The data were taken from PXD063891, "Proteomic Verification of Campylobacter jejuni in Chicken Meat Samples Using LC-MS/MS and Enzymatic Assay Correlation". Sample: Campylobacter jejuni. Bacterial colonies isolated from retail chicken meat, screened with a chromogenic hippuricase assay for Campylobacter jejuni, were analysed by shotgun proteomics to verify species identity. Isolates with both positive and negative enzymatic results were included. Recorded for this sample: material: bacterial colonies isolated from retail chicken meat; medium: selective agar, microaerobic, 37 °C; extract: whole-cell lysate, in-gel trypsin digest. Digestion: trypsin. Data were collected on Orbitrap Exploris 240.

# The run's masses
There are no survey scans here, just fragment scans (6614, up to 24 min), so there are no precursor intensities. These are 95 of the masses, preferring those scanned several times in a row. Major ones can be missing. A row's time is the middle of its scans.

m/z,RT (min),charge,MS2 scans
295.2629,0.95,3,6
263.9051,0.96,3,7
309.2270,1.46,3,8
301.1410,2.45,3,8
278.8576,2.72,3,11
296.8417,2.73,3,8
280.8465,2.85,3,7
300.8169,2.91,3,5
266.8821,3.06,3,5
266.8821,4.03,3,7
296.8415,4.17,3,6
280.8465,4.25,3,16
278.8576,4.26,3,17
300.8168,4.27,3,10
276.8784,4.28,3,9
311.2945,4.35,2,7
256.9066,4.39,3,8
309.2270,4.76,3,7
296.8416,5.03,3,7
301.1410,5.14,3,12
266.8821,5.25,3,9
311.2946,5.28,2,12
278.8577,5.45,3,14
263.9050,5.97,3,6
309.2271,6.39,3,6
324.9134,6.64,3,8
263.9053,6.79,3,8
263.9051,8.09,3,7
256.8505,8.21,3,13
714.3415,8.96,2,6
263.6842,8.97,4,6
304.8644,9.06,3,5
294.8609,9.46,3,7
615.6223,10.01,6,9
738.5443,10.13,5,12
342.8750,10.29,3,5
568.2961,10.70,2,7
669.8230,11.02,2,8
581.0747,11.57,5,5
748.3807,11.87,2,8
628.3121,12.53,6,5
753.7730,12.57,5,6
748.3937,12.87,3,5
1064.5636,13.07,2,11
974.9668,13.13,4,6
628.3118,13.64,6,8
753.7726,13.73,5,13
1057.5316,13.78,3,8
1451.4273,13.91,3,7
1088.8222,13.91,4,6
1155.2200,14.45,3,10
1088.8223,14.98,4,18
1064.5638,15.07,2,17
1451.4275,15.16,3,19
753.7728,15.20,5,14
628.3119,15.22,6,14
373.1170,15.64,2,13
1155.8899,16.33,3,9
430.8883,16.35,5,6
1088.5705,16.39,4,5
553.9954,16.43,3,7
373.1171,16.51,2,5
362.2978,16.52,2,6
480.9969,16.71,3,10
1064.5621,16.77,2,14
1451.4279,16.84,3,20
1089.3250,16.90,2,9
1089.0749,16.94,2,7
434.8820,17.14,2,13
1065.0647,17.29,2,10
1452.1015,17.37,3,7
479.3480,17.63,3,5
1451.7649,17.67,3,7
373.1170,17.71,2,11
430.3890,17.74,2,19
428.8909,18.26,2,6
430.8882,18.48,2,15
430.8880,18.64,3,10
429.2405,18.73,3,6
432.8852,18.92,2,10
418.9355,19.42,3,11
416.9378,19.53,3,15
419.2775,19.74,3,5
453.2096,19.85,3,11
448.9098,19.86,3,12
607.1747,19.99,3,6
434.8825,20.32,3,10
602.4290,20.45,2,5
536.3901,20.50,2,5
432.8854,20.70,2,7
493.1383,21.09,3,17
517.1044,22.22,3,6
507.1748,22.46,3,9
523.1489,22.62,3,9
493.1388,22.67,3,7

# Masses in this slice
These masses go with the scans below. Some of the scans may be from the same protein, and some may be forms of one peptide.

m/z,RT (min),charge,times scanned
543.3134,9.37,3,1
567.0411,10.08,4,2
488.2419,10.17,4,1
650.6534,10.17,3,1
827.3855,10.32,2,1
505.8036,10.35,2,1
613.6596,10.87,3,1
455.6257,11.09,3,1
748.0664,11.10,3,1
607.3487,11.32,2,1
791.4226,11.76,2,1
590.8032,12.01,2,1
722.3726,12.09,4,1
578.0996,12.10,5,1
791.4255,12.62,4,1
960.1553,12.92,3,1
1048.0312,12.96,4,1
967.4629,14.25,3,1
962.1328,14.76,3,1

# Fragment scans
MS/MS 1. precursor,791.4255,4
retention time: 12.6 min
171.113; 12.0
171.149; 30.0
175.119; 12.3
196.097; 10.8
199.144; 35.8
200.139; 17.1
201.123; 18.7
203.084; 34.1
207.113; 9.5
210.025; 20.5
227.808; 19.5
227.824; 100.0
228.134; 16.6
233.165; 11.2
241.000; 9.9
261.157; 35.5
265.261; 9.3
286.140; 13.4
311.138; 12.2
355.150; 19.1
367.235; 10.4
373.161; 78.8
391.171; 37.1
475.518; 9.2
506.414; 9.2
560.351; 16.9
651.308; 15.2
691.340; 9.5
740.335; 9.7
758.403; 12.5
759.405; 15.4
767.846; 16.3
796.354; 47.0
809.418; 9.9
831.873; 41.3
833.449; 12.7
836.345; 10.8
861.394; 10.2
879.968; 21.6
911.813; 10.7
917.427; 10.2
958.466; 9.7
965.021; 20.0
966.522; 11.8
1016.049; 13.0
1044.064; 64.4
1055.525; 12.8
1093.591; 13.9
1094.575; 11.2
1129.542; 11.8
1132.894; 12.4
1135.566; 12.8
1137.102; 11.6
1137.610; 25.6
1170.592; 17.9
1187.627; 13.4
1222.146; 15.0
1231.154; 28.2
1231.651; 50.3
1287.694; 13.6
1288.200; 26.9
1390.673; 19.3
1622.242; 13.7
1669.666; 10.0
Rank 1: FQDVVISTSVGTGLGALAEEINKSADKTGVR
Estimated confidence: fairly high, 90%
Peak labels:
- 175.119: y1
- 228.134: internal-GLG
- 560.351: y5
- 758.403: y23^3
- 759.405: y14^2
- 833.449: y8
- 879.968: y17^2
- 965.021: y19^2
- 1044.064: y21^2
- 1093.591: y22^2
- 1137.102: y23^2
- 1137.610: y23^2 iso1
- 1187.627: y24^2
- 1222.146: y25-H2O^2
- 1231.154: y25^2
- 1231.651: y25^2 iso1
- 1287.694: y26^2
- 1288.200: y26^2 iso1

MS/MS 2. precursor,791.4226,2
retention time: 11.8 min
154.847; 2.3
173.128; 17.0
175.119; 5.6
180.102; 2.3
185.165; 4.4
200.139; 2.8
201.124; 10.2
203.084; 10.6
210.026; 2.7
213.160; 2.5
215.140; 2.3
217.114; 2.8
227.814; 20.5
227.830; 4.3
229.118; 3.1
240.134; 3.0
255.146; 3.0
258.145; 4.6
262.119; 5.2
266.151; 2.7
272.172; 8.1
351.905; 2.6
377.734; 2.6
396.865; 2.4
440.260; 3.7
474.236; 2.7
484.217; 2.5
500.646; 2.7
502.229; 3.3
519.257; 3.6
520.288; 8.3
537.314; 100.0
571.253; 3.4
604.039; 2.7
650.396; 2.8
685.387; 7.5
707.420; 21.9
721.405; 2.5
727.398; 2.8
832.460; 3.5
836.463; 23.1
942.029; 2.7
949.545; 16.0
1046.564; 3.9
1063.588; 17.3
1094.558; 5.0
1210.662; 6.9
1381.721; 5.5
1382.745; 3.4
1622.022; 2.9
Rank 1: SLGNFNLEGIPPAPR
Estimated confidence: high, 99%
Peak labels:
- 173.128: a2
- 175.119: y1
- 201.124: b2
- 240.134: b3-H2O
- 255.146: y2-NH3
- 258.145: b3
- 262.119: internal-NF
- 266.151: internal-PPA
- 272.172: y2
- 440.260: y4
- 502.229: b5-NH3
- 519.257: b5
- 520.288: y5-NH3
- 537.314: y5
- 650.396: y6
- 707.420: y7
- 836.463: y8
- 949.545: y9
- 1046.564: y10-NH3
- 1063.588: y10
- 1210.662: y11
- 1381.721: y13

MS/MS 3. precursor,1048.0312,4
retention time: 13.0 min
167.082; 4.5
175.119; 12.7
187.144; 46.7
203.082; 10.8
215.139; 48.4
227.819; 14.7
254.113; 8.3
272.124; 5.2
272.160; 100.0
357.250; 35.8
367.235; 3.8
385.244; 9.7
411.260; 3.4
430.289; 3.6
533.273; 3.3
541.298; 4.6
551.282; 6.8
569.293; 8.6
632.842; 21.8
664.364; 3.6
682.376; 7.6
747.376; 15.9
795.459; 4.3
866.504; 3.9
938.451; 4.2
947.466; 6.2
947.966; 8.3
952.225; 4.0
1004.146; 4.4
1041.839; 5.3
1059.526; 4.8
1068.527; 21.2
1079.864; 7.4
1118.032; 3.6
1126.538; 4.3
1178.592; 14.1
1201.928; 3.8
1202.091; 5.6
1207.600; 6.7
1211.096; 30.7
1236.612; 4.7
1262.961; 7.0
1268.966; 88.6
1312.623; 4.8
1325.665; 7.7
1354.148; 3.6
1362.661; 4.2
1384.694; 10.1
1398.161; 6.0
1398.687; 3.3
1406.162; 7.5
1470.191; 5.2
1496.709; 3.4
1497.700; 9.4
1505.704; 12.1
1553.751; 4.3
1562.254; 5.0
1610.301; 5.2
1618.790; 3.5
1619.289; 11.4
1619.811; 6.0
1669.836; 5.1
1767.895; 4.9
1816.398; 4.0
Rank 1: TLGIPSSPSIILAQSTSDGIDLEWVDNDSRAVEYEVRR
Estimated confidence: high, 99%
Peak labels:
- 175.119: y1
- 187.144: a2
- 215.139: b2
- 254.113: internal-PSS-H2O
- 272.124: internal-PSS
- 272.160: b3
- 357.250: a4
- 367.235: b4-H2O
- 385.244: b4
- 411.260: internal-PSII
- 430.289: y3
- 569.293: internal-PSSPSI
- 632.842: y10^2
- 747.376: y12^2
- 938.451: y15-H2O^2
- 947.466: y15^2
- 947.966: y15^2 iso1
- 1004.146: y26^3
- 1041.839: y27^3
- 1059.526: y17-H2O^2
- 1068.527: y17^2
- 1178.592: y31^3
- 1202.091: y20-H2O^2
- 1207.600: y32^3
- 1211.096: y20^2
- 1236.612: y33^3
- 1268.966: y34^3
- 1325.665: y36^3
- 1406.162: y24^2
- 1470.191: y25^2
- 1496.709: y26-H2O^2
- 1505.704: y26^2
- 1553.751: y27-NH3^2
- 1562.254: y27^2
- 1618.790: y28^2
- 1619.289: y28^2 iso1
- 1669.836: b32^2

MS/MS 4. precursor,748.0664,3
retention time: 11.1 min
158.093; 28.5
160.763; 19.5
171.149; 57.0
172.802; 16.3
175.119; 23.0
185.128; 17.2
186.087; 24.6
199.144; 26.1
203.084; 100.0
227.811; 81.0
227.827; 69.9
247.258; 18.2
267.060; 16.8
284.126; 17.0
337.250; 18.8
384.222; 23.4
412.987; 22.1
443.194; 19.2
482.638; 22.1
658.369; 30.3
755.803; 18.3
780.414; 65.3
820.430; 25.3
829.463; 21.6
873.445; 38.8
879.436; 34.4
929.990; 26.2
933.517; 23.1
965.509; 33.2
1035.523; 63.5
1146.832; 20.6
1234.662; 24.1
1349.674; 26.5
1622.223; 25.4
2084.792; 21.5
Rank 1: VVNALGEPIDAKGVINSNEFR
Estimated confidence: low, 50%
Other possibilities: VVNALGEPIDAKGVINANEYR - low, 40%
More than one peptide fits the precursor and some of the fragments.
Peak labels for the first candidate:
- 158.093: y1-NH3
- 171.149: a2
- 175.119: y1
- 185.128: internal-AL
- 186.087: internal-NA
- 199.144: b2
- 284.126: internal-GEP
- 384.222: b4
- 780.414: b8
- 873.445: y16^2
- 879.436: y7
- 929.990: y17^2
- 965.509: y18^2
- 1035.523: y9
- 1234.662: y11
- 1349.674: y12

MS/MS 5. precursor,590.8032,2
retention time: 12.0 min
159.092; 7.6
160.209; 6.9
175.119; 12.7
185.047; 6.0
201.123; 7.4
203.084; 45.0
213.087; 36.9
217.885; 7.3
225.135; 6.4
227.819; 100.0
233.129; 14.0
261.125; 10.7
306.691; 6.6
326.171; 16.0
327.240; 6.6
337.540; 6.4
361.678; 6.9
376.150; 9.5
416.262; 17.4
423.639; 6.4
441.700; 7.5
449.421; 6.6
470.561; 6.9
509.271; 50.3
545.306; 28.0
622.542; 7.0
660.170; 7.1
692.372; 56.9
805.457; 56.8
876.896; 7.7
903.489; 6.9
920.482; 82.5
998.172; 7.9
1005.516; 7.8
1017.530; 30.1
Rank 1: YPDLFEQIR
Estimated confidence: high, 99%
Peak labels:
- 175.119: y1
- 213.087: internal-PD
- 233.129: a2
- 261.125: b2
- 326.171: internal-PDL
- 376.150: b3
- 416.262: y3
- 509.271: y8^2
- 545.306: y4
- 692.372: y5
- 805.457: y6
- 920.482: y7
- 1017.530: y8

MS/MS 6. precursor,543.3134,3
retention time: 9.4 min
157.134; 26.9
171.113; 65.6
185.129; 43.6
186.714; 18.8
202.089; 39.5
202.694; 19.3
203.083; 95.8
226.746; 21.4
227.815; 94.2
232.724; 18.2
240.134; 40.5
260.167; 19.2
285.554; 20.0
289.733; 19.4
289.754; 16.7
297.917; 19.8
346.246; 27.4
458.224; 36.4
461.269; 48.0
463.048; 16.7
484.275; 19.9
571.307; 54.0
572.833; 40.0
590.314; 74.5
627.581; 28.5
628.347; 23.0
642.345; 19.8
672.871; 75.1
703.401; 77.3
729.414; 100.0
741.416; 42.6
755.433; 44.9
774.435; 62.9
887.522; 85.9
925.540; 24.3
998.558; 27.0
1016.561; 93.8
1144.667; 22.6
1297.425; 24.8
Rank 1: GIIAEKEIALEDAKK
Estimated confidence: high, 99%
Peak labels:
- 157.134: internal-IA-CO
- 171.113: b2
- 185.129: internal-IA
- 346.246: y3
- 458.224: internal-AEKE
- 461.269: y4
- 484.275: b5
- 572.833: y10^2
- 590.314: y5
- 628.347: y11-H2O^2
- 672.871: y12^2
- 703.401: y6
- 729.414: y13^2
- 741.416: b7
- 774.435: y7
- 887.522: y8
- 925.540: b9
- 998.558: y9-H2O
- 1016.561: y9
- 1144.667: y10

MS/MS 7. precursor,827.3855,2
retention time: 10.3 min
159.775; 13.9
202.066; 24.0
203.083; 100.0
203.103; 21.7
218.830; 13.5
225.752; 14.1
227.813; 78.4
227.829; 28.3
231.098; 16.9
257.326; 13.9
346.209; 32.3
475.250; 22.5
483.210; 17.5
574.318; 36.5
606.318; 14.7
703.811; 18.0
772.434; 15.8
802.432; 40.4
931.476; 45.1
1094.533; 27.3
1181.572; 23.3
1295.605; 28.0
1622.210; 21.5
Rank 1: TEQNSYEDIVEGAAK
Estimated confidence: high, 99%
Peak labels:
- 203.103: a2
- 231.098: b2
- 346.209: y4
- 475.250: y5
- 574.318: y6
- 802.432: y8
- 931.476: y9
- 1094.533: y10
- 1181.572: y11
- 1295.605: y12

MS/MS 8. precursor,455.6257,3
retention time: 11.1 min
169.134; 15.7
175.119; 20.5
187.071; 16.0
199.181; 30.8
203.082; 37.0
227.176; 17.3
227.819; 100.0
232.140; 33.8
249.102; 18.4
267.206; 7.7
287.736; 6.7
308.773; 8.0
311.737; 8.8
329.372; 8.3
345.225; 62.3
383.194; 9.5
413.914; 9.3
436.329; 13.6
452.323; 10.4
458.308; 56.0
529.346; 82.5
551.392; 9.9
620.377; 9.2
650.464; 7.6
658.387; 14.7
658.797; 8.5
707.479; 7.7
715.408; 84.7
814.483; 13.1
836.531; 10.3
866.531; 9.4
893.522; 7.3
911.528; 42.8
Rank 1: LLKVPVGEALIGR
Estimated confidence: high, 99%
Peak labels:
- 169.134: b3-H2O^2
- 175.119: y1
- 187.071: internal-GE
- 199.181: a2
- 227.176: b2
- 232.140: y2
- 345.225: y3
- 383.194: internal-PVGE
- 436.329: b4-H2O
- 458.308: y4
- 529.346: y5
- 551.392: b5
- 650.464: b6
- 658.387: y6
- 707.479: b7
- 715.408: y7
- 814.483: y8
- 836.531: b8
- 893.522: y9-H2O
- 911.528: y9

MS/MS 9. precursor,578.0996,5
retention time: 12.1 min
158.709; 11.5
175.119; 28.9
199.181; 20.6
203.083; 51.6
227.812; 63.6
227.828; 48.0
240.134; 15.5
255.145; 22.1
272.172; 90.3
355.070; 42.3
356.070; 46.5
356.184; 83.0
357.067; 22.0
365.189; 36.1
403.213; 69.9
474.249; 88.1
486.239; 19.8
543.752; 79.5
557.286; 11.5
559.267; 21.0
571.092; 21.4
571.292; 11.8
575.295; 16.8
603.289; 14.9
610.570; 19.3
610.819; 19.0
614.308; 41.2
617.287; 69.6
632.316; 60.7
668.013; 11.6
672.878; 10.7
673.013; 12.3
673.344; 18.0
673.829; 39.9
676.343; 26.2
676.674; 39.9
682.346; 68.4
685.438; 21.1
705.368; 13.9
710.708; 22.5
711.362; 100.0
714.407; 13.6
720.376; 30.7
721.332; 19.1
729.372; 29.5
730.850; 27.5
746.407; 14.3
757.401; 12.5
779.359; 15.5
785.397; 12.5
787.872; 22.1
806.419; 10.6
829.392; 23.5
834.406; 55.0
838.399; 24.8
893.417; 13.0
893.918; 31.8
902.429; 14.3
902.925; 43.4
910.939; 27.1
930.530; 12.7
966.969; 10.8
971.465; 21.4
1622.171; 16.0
Rank 1: SRGEQYLHDFINNTQKLLPGTAMPR
Estimated confidence: high, 99%
Peak labels:
- 175.119: y1
- 255.145: y2-NH3
- 272.172: y2
- 356.184: y7-H2O^2
- 365.189: y7^2
- 403.213: y3
- 474.249: y4
- 486.239: b8^2
- 543.752: b9^2
- 557.286: y5-H2O
- 559.267: b14^3
- 575.295: y5
- 614.308: y6-H2O
- 617.287: b10^2
- 632.316: y6
- 673.829: b11^2
- 682.346: b17^3
- 711.362: y7-H2O
- 721.332: b6
- 729.372: y7
- 730.850: b12^2
- 779.359: b13-NH3^2
- 787.872: b13^2
- 806.419: a7
- 829.392: b14-H2O^2
- 834.406: b7
- 838.399: b14^2
- 893.417: b15-H2O^2
- 893.918: b15-NH3^2
- 902.429: b15^2
- 971.465: b8

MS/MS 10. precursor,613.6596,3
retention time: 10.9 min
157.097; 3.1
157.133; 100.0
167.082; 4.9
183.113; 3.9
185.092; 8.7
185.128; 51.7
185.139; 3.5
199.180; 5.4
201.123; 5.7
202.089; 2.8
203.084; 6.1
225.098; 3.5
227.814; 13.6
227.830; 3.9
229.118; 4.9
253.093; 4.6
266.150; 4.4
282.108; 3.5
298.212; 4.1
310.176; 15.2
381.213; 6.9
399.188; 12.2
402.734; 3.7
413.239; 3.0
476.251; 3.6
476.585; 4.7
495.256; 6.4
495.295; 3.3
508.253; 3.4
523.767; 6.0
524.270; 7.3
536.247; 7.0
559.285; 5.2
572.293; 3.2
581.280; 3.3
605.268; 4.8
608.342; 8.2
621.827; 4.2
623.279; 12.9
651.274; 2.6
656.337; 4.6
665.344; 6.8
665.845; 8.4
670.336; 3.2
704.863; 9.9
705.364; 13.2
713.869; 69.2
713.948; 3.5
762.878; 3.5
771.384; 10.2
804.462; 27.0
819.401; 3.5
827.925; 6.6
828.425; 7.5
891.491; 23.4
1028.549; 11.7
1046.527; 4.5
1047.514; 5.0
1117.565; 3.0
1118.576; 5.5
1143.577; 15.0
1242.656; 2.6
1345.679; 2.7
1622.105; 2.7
Rank 1: ALLDPSVDHSPVLNAYK
Estimated confidence: high, 99%
Peak labels:
- 157.097: internal-PS-CO
- 157.133: a2
- 167.082: internal-PS-H2O
- 185.092: internal-PS
- 185.128: b2
- 201.123: internal-LD-CO
- 225.098: internal-HS
- 229.118: internal-LD
- 253.093: internal-DH
- 298.212: b3
- 310.176: y2
- 381.213: y3
- 399.188: internal-DPSV
- 402.734: y7^2
- 413.239: b4
- 495.256: y4
- 495.295: internal-PVLNA
- 536.247: internal-PSVDH
- 572.293: y10^2
- 608.342: y5
- 621.827: y11^2
- 623.279: internal-PSVDHS
- 656.337: y12-H2O^2
- 665.344: y12^2
- 665.845: y12^2 iso1
- 704.863: y13-H2O^2
- 705.364: y13-H2O^2 iso1
- 713.869: y13^2
- 771.384: y14^2
- 804.462: y7
- 827.925: y15^2
- 828.425: y15^2 iso1
- 891.491: y8
- 1028.549: y9
- 1143.577: y10
- 1242.656: y11

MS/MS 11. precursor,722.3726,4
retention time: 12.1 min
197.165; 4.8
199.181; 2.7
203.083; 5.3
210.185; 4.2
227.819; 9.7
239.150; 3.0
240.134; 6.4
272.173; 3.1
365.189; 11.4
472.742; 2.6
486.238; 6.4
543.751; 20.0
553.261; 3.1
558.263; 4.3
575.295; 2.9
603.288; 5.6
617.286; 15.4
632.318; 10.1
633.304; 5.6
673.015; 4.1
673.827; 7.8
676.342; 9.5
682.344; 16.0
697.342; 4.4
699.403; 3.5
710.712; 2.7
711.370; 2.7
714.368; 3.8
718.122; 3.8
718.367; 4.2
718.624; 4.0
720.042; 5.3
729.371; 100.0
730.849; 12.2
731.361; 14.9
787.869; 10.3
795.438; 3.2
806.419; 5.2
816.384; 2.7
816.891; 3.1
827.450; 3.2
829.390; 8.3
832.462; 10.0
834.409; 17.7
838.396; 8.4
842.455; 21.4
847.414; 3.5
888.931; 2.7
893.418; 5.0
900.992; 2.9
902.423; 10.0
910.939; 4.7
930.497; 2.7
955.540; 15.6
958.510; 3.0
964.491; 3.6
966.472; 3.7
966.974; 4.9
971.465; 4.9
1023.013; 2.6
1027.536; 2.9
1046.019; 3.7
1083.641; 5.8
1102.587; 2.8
Same neutral mass as scan 9, in a different charge state and at about the same time. The peaks in common include scan 9's b14^2, b15^2, b17^3, y2, y5, y6, y7 and y7^2.
Rank 1: SRGEQYLHDFINNTQKLLPGTAMPR
Estimated confidence: high, 99%
Peak labels:
- 203.083: internal-AM
- 272.173: y2
- 365.189: y7^2
- 486.238: b8^2
- 543.751: b9^2
- 558.263: b5
- 575.295: y5
- 617.286: b10^2
- 632.318: y6
- 673.827: b11^2
- 682.344: b17^3
- 718.122: p-NH3^4
- 718.367: p-NH3^4 iso1
- 718.624: p-NH3^4 iso2
- 720.042: b18^3
- 729.371: y7
- 730.849: b12^2
- 787.869: b13^2
- 806.419: a7
- 829.390: b14-H2O^2
- 834.409: b7
- 838.396: b14^2
- 842.455: y8
- 893.418: b15-H2O^2
- 900.992: y16^2
- 902.423: b15^2
- 955.540: y9
- 958.510: y17^2
- 966.472: b16^2
- 966.974: b16^2 iso1
- 971.465: b8
- 1023.013: b17^2
- 1083.641: y10

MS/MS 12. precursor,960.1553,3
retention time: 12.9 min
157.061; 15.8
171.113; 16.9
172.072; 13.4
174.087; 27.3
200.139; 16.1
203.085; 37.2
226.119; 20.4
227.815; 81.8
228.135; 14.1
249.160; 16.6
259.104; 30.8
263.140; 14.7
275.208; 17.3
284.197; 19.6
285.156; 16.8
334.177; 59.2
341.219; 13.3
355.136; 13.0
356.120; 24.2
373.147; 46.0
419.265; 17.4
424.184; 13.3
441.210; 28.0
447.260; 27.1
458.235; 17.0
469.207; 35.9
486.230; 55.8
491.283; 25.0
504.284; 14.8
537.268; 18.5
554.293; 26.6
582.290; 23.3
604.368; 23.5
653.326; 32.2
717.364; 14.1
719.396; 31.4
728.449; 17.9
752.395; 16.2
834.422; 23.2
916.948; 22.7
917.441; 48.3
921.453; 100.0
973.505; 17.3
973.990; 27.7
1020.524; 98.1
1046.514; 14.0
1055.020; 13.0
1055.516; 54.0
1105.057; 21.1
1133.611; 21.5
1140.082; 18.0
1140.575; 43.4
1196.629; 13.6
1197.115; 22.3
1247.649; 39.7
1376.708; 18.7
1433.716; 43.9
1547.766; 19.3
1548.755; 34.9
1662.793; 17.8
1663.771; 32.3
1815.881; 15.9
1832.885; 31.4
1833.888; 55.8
Rank 1: NSGNLLAVYIGLDN[Deamidated]GENIVSDDLSEKK
Estimated confidence: fairly high, 90%
Peak labels:
- 171.113: internal-AV
- 172.072: internal-GN
- 174.087: a2
- 200.139: internal-NL-CO
- 228.135: internal-NL
- 259.104: b3
- 263.140: internal-VY
- 275.208: y2
- 284.197: internal-LAV
- 285.156: internal-GNL
- 334.177: internal-AVY
- 341.219: internal-NLL
- 355.136: b4-H2O
- 356.120: b4-NH3
- 373.147: b4
- 447.260: internal-LAVY
- 458.235: a5
- 469.207: b5-NH3
- 486.230: b5
- 491.283: y4
- 582.290: b6-NH3
- 604.368: y5
- 653.326: b7-NH3
- 717.364: y13^2
- 719.396: y6
- 752.395: b8-NH3
- 834.422: y7
- 917.441: y17^2
- 921.453: y8
- 973.990: y18^2
- 1020.524: y9
- 1046.514: y19-H2O^2
- 1055.516: y19^2
- 1105.057: y20^2
- 1133.611: y10
- 1140.575: y21^2
- 1197.115: y22^2
- 1247.649: y11
- 1376.708: y12
- 1433.716: y13
- 1548.755: y14
- 1663.771: y15
- 1815.881: y17-H2O
- 1833.888: y17

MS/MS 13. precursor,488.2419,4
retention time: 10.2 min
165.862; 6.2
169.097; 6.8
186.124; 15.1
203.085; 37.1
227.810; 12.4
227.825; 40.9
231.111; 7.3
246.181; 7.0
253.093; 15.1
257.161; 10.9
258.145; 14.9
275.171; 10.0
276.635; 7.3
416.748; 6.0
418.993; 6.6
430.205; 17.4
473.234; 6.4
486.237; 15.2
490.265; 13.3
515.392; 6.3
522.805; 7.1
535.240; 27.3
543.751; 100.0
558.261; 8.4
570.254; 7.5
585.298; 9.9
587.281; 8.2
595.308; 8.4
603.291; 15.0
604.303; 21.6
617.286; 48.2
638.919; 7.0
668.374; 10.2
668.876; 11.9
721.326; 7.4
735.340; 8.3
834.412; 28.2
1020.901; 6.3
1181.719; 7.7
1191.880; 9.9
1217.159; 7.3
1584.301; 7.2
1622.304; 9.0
Against scan 11, the neutral mass is about 936.52 Da lighter. Shared peaks include scan 11's b5, b7, b8^2, b9^2 and b10^2.
Rank 1: SRGEQYLHDFINNTQK
Estimated confidence: high, 99%
Peak labels:
- 253.093: internal-HD
- 257.161: y2-H2O
- 258.145: y2-NH3
- 275.171: y2
- 430.205: b4
- 473.234: y4-NH3
- 486.237: b8^2
- 490.265: y4
- 535.240: b9-NH3^2
- 543.751: b9^2
- 558.261: b5
- 587.281: y5-NH3
- 604.303: y5
- 617.286: b10^2
- 721.326: b6
- 834.412: b7

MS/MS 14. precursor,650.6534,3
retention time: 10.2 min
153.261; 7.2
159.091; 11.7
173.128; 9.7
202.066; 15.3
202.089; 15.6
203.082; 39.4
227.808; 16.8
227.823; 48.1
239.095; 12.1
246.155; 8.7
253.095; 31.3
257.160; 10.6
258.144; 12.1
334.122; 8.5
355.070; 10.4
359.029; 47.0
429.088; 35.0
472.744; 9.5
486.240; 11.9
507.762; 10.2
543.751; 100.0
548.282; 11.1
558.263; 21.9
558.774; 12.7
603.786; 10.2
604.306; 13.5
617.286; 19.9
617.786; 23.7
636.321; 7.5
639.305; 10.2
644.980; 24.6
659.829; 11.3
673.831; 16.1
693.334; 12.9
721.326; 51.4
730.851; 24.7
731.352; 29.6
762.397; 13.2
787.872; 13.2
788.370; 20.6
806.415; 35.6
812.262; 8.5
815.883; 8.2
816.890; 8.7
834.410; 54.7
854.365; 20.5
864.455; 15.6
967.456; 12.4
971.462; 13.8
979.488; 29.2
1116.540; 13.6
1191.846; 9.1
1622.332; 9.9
The same neutral mass as scan 13, at another charge and at about the same time. Shared peaks include that scan's b5, b6, b7, b8^2, b9^2, b10^2 and y5.
Rank 1: SRGEQYLHDFINNTQK
Estimated confidence: high, 99%
Peak labels:
- 253.095: internal-HD
- 257.160: y2-H2O
- 258.144: y2-NH3
- 486.240: b8^2
- 543.751: b9^2
- 558.263: b5
- 558.774: y9^2
- 604.306: y5
- 617.286: b10^2
- 617.786: b10^2 iso1
- 644.980: p-NH3^3
- 673.831: b11^2
- 693.334: a6
- 721.326: b6
- 730.851: b12^2
- 731.352: b12^2 iso1
- 787.872: b13^2
- 788.370: b13^2 iso1
- 806.415: a7
- 816.890: y13-NH3^2
- 834.410: b7
- 864.455: y7
- 971.462: b8
- 979.488: y8
- 1116.540: y9

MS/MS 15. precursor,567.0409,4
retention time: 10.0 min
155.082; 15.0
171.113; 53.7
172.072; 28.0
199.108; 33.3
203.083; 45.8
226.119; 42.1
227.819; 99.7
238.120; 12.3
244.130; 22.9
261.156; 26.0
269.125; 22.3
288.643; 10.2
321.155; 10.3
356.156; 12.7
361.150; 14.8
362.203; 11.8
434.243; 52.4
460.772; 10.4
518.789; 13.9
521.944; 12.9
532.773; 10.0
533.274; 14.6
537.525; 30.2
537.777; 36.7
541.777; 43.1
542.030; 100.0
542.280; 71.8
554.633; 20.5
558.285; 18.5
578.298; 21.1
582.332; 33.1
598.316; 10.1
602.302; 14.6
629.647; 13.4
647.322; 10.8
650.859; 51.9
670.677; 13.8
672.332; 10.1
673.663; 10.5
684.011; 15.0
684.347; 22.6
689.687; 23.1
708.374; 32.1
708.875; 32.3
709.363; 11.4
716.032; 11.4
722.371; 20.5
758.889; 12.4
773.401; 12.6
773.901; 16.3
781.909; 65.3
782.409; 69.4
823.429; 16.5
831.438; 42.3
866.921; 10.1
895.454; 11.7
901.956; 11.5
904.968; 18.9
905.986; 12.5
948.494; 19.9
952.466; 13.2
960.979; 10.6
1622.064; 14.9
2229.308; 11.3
Rank 1: TPGNTFVFDHKDRVFAATNK
Estimated confidence: medium, 80%
Peak labels:
- 171.113: a2
- 199.108: b2
- 238.120: b3-H2O
- 244.130: y2-NH3
- 261.156: y2
- 362.203: y3
- 541.777: y19^4
- 542.030: y19^4 iso1
- 542.280: y19^4 iso2
- 670.677: y17^3
- 689.687: y18^3
- 948.494: y16^2

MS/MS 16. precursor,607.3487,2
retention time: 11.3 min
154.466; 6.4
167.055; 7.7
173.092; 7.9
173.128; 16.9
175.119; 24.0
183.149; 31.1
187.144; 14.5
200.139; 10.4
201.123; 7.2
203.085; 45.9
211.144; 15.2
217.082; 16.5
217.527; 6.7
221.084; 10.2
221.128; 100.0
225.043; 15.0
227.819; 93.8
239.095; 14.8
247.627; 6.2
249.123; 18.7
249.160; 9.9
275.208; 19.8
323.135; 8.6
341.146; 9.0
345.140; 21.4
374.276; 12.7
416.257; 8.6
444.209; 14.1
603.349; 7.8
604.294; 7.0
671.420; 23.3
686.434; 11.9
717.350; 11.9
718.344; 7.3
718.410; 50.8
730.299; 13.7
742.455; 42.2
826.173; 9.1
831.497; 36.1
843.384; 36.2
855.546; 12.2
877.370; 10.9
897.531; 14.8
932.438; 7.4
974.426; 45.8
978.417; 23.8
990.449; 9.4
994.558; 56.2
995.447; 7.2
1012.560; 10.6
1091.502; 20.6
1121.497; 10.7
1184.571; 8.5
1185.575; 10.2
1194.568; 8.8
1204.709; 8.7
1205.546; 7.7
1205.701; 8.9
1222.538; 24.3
Rank 1: EAGTIAGLNVLR
Estimated confidence: fairly high, 85%
Peak labels:
- 173.092: a2
- 175.119: y1
- 341.146: b4-H2O
- 671.420: y6
- 742.455: y7
- 855.546: y8

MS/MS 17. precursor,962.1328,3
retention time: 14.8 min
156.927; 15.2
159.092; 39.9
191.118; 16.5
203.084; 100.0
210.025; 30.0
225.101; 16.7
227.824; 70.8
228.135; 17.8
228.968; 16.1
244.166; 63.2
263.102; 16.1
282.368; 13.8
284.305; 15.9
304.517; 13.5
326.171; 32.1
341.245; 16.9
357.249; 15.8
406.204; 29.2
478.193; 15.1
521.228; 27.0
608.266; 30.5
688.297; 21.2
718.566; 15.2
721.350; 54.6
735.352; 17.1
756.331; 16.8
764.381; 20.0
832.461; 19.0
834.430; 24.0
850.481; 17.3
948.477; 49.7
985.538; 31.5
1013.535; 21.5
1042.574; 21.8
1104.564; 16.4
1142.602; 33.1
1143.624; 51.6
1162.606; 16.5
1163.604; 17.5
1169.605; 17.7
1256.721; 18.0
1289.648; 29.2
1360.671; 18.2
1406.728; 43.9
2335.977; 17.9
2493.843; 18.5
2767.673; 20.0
Rank 1: GSDFANIGPMYPLDPFTLNLLSDSGSR
Estimated confidence: fairly high, 90%
Peak labels:
- 326.171: internal-PLD
- 406.204: y4
- 478.193: b5
- 521.228: y5
- 608.266: y6
- 688.297: b7-NH3
- 721.350: y7
- 834.430: y8
- 948.477: y9
- 1162.606: y11
- 1163.604: y11 iso1
- 1406.728: y13

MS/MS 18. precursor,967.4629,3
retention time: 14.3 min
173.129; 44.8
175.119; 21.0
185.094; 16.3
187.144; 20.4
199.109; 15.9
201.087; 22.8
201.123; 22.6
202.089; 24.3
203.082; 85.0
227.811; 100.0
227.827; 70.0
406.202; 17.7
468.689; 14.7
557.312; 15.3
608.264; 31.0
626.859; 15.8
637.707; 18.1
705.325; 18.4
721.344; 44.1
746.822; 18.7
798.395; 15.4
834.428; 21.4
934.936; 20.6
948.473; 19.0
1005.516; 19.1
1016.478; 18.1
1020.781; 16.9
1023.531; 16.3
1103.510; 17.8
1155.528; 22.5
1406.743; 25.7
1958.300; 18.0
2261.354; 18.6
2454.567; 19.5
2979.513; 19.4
Relative to scan 17, the neutral mass is about 15.99 Da heavier. The peaks in common include scan 17's y4, y6, y7, y8, y9 and y13.
Rank 1: GSDFANIGPM[Oxidation]YPLDPFTLNLLSDSGSR
Estimated confidence: fairly high, 90%
Peak labels:
- 175.119: y1
- 406.202: y4
- 608.264: y6
- 705.325: b7
- 721.344: y7
- 834.428: y8
- 948.473: y9
- 1406.743: y13

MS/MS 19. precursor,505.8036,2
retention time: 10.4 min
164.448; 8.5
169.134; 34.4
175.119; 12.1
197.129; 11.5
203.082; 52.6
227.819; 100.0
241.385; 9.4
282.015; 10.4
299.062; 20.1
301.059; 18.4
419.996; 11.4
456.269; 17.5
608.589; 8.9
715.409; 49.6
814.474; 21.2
Relative to scan 8, the neutral mass is about 354.26 Da lighter. The peaks in common include that scan's y1, y7 and y8. Shifted by that mass: scan 8's b5 to 197.129 (b2 here).
Rank 1: VPVGEALIGR
Estimated confidence: fairly high, 90%
Peak labels:
- 169.134: a2
- 175.119: y1
- 197.129: b2
- 456.269: y9^2
- 715.409: y7
- 814.474: y8

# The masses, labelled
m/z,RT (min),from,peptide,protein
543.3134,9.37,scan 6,GIIAEKEIALEDAKK,C-type cytochrome (A0A6F9MS03)
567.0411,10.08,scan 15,TPGNTFVFDHKDRVFAATNK (uncertain),"Methyl-accepting chemotaxis protein (A0A6C7KSZ7), if the peptide is right"
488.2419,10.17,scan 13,SRGEQYLHDFINNTQK,C-type cytochrome (A0A6F9MS03)
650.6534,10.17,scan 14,SRGEQYLHDFINNTQK,C-type cytochrome (A0A6F9MS03)
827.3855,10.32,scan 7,TEQNSYEDIVEGAAK,Ferrous iron transporter A (A0AAW5ELB6)
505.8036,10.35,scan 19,VPVGEALIGR,atpA
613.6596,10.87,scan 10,ALLDPSVDHSPVLNAYK,Methyl-accepting chemotaxis protein (A0A6C7KSZ7)
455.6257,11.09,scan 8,LLKVPVGEALIGR,atpA
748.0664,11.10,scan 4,VVNALGEPIDAKGVINSNEFR (only a guess),-
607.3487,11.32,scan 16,EAGTIAGLNVLR,dnaK
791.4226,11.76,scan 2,SLGNFNLEGIPPAPR,dnaK
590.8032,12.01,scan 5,YPDLFEQIR,a variant or close relative of atpA
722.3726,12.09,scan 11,SRGEQYLHDFINNTQKLLPGTAMPR,C-type cytochrome (A0A6F9MS03)
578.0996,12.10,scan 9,SRGEQYLHDFINNTQKLLPGTAMPR,C-type cytochrome (A0A6F9MS03)
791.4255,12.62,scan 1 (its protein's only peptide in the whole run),FQDVVISTSVGTGLGALAEEINKSADKTGVR,Flagellin (A0A624F719) (rests on one peptide)
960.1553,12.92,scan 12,NSGNLLAVYIGLDN[Deamidated]GENIVSDDLSEKK,Methyl-accepting chemotaxis protein (A0A6C7KSZ7)
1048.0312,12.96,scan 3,TLGIPSSPSIILAQSTSDGIDLEWVDNDSRAVEYEVRR,Ferrous iron transporter A (A0AAW5ELB6)
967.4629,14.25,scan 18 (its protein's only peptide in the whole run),GSDFANIGPM[Oxidation]YPLDPFTLNLLSDSGSR,fliL (rests on one peptide)
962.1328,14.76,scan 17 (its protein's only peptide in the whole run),GSDFANIGPMYPLDPFTLNLLSDSGSR,fliL (rests on one peptide)

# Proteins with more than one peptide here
- Scans 2 and 16: 2 peptides of Chaperone protein DnaK (dnaK, O69298). These scans cover residues 155-166 and 447-461 of its 623 residues.
- Scans 3 and 7: 2 peptides of Ferrous iron transporter A (LZC39_14415, A0AAW5ELB6). These scans cover residues 14-28 and 55-92 of its 126 residues.
- Scans 5, 8 and 19: 3 peptides of ATP synthase subunit alpha (atpA, Q9PJ21) or of its close relatives.
- Scans 6, 9, 11, 13 and 14: 3 peptides of C-type cytochrome (GRO02_02620, A0A6F9MS03). These scans cover residues 50-64 and 294-318 of its 374 residues.
- Scans 10 and 12: 2 peptides of Methyl-accepting chemotaxis protein (E5I55_07205, A0A6C7KSZ7). These scans cover residues 99-125 and 223-239 of its 656 residues. Scan 15 may belong here too.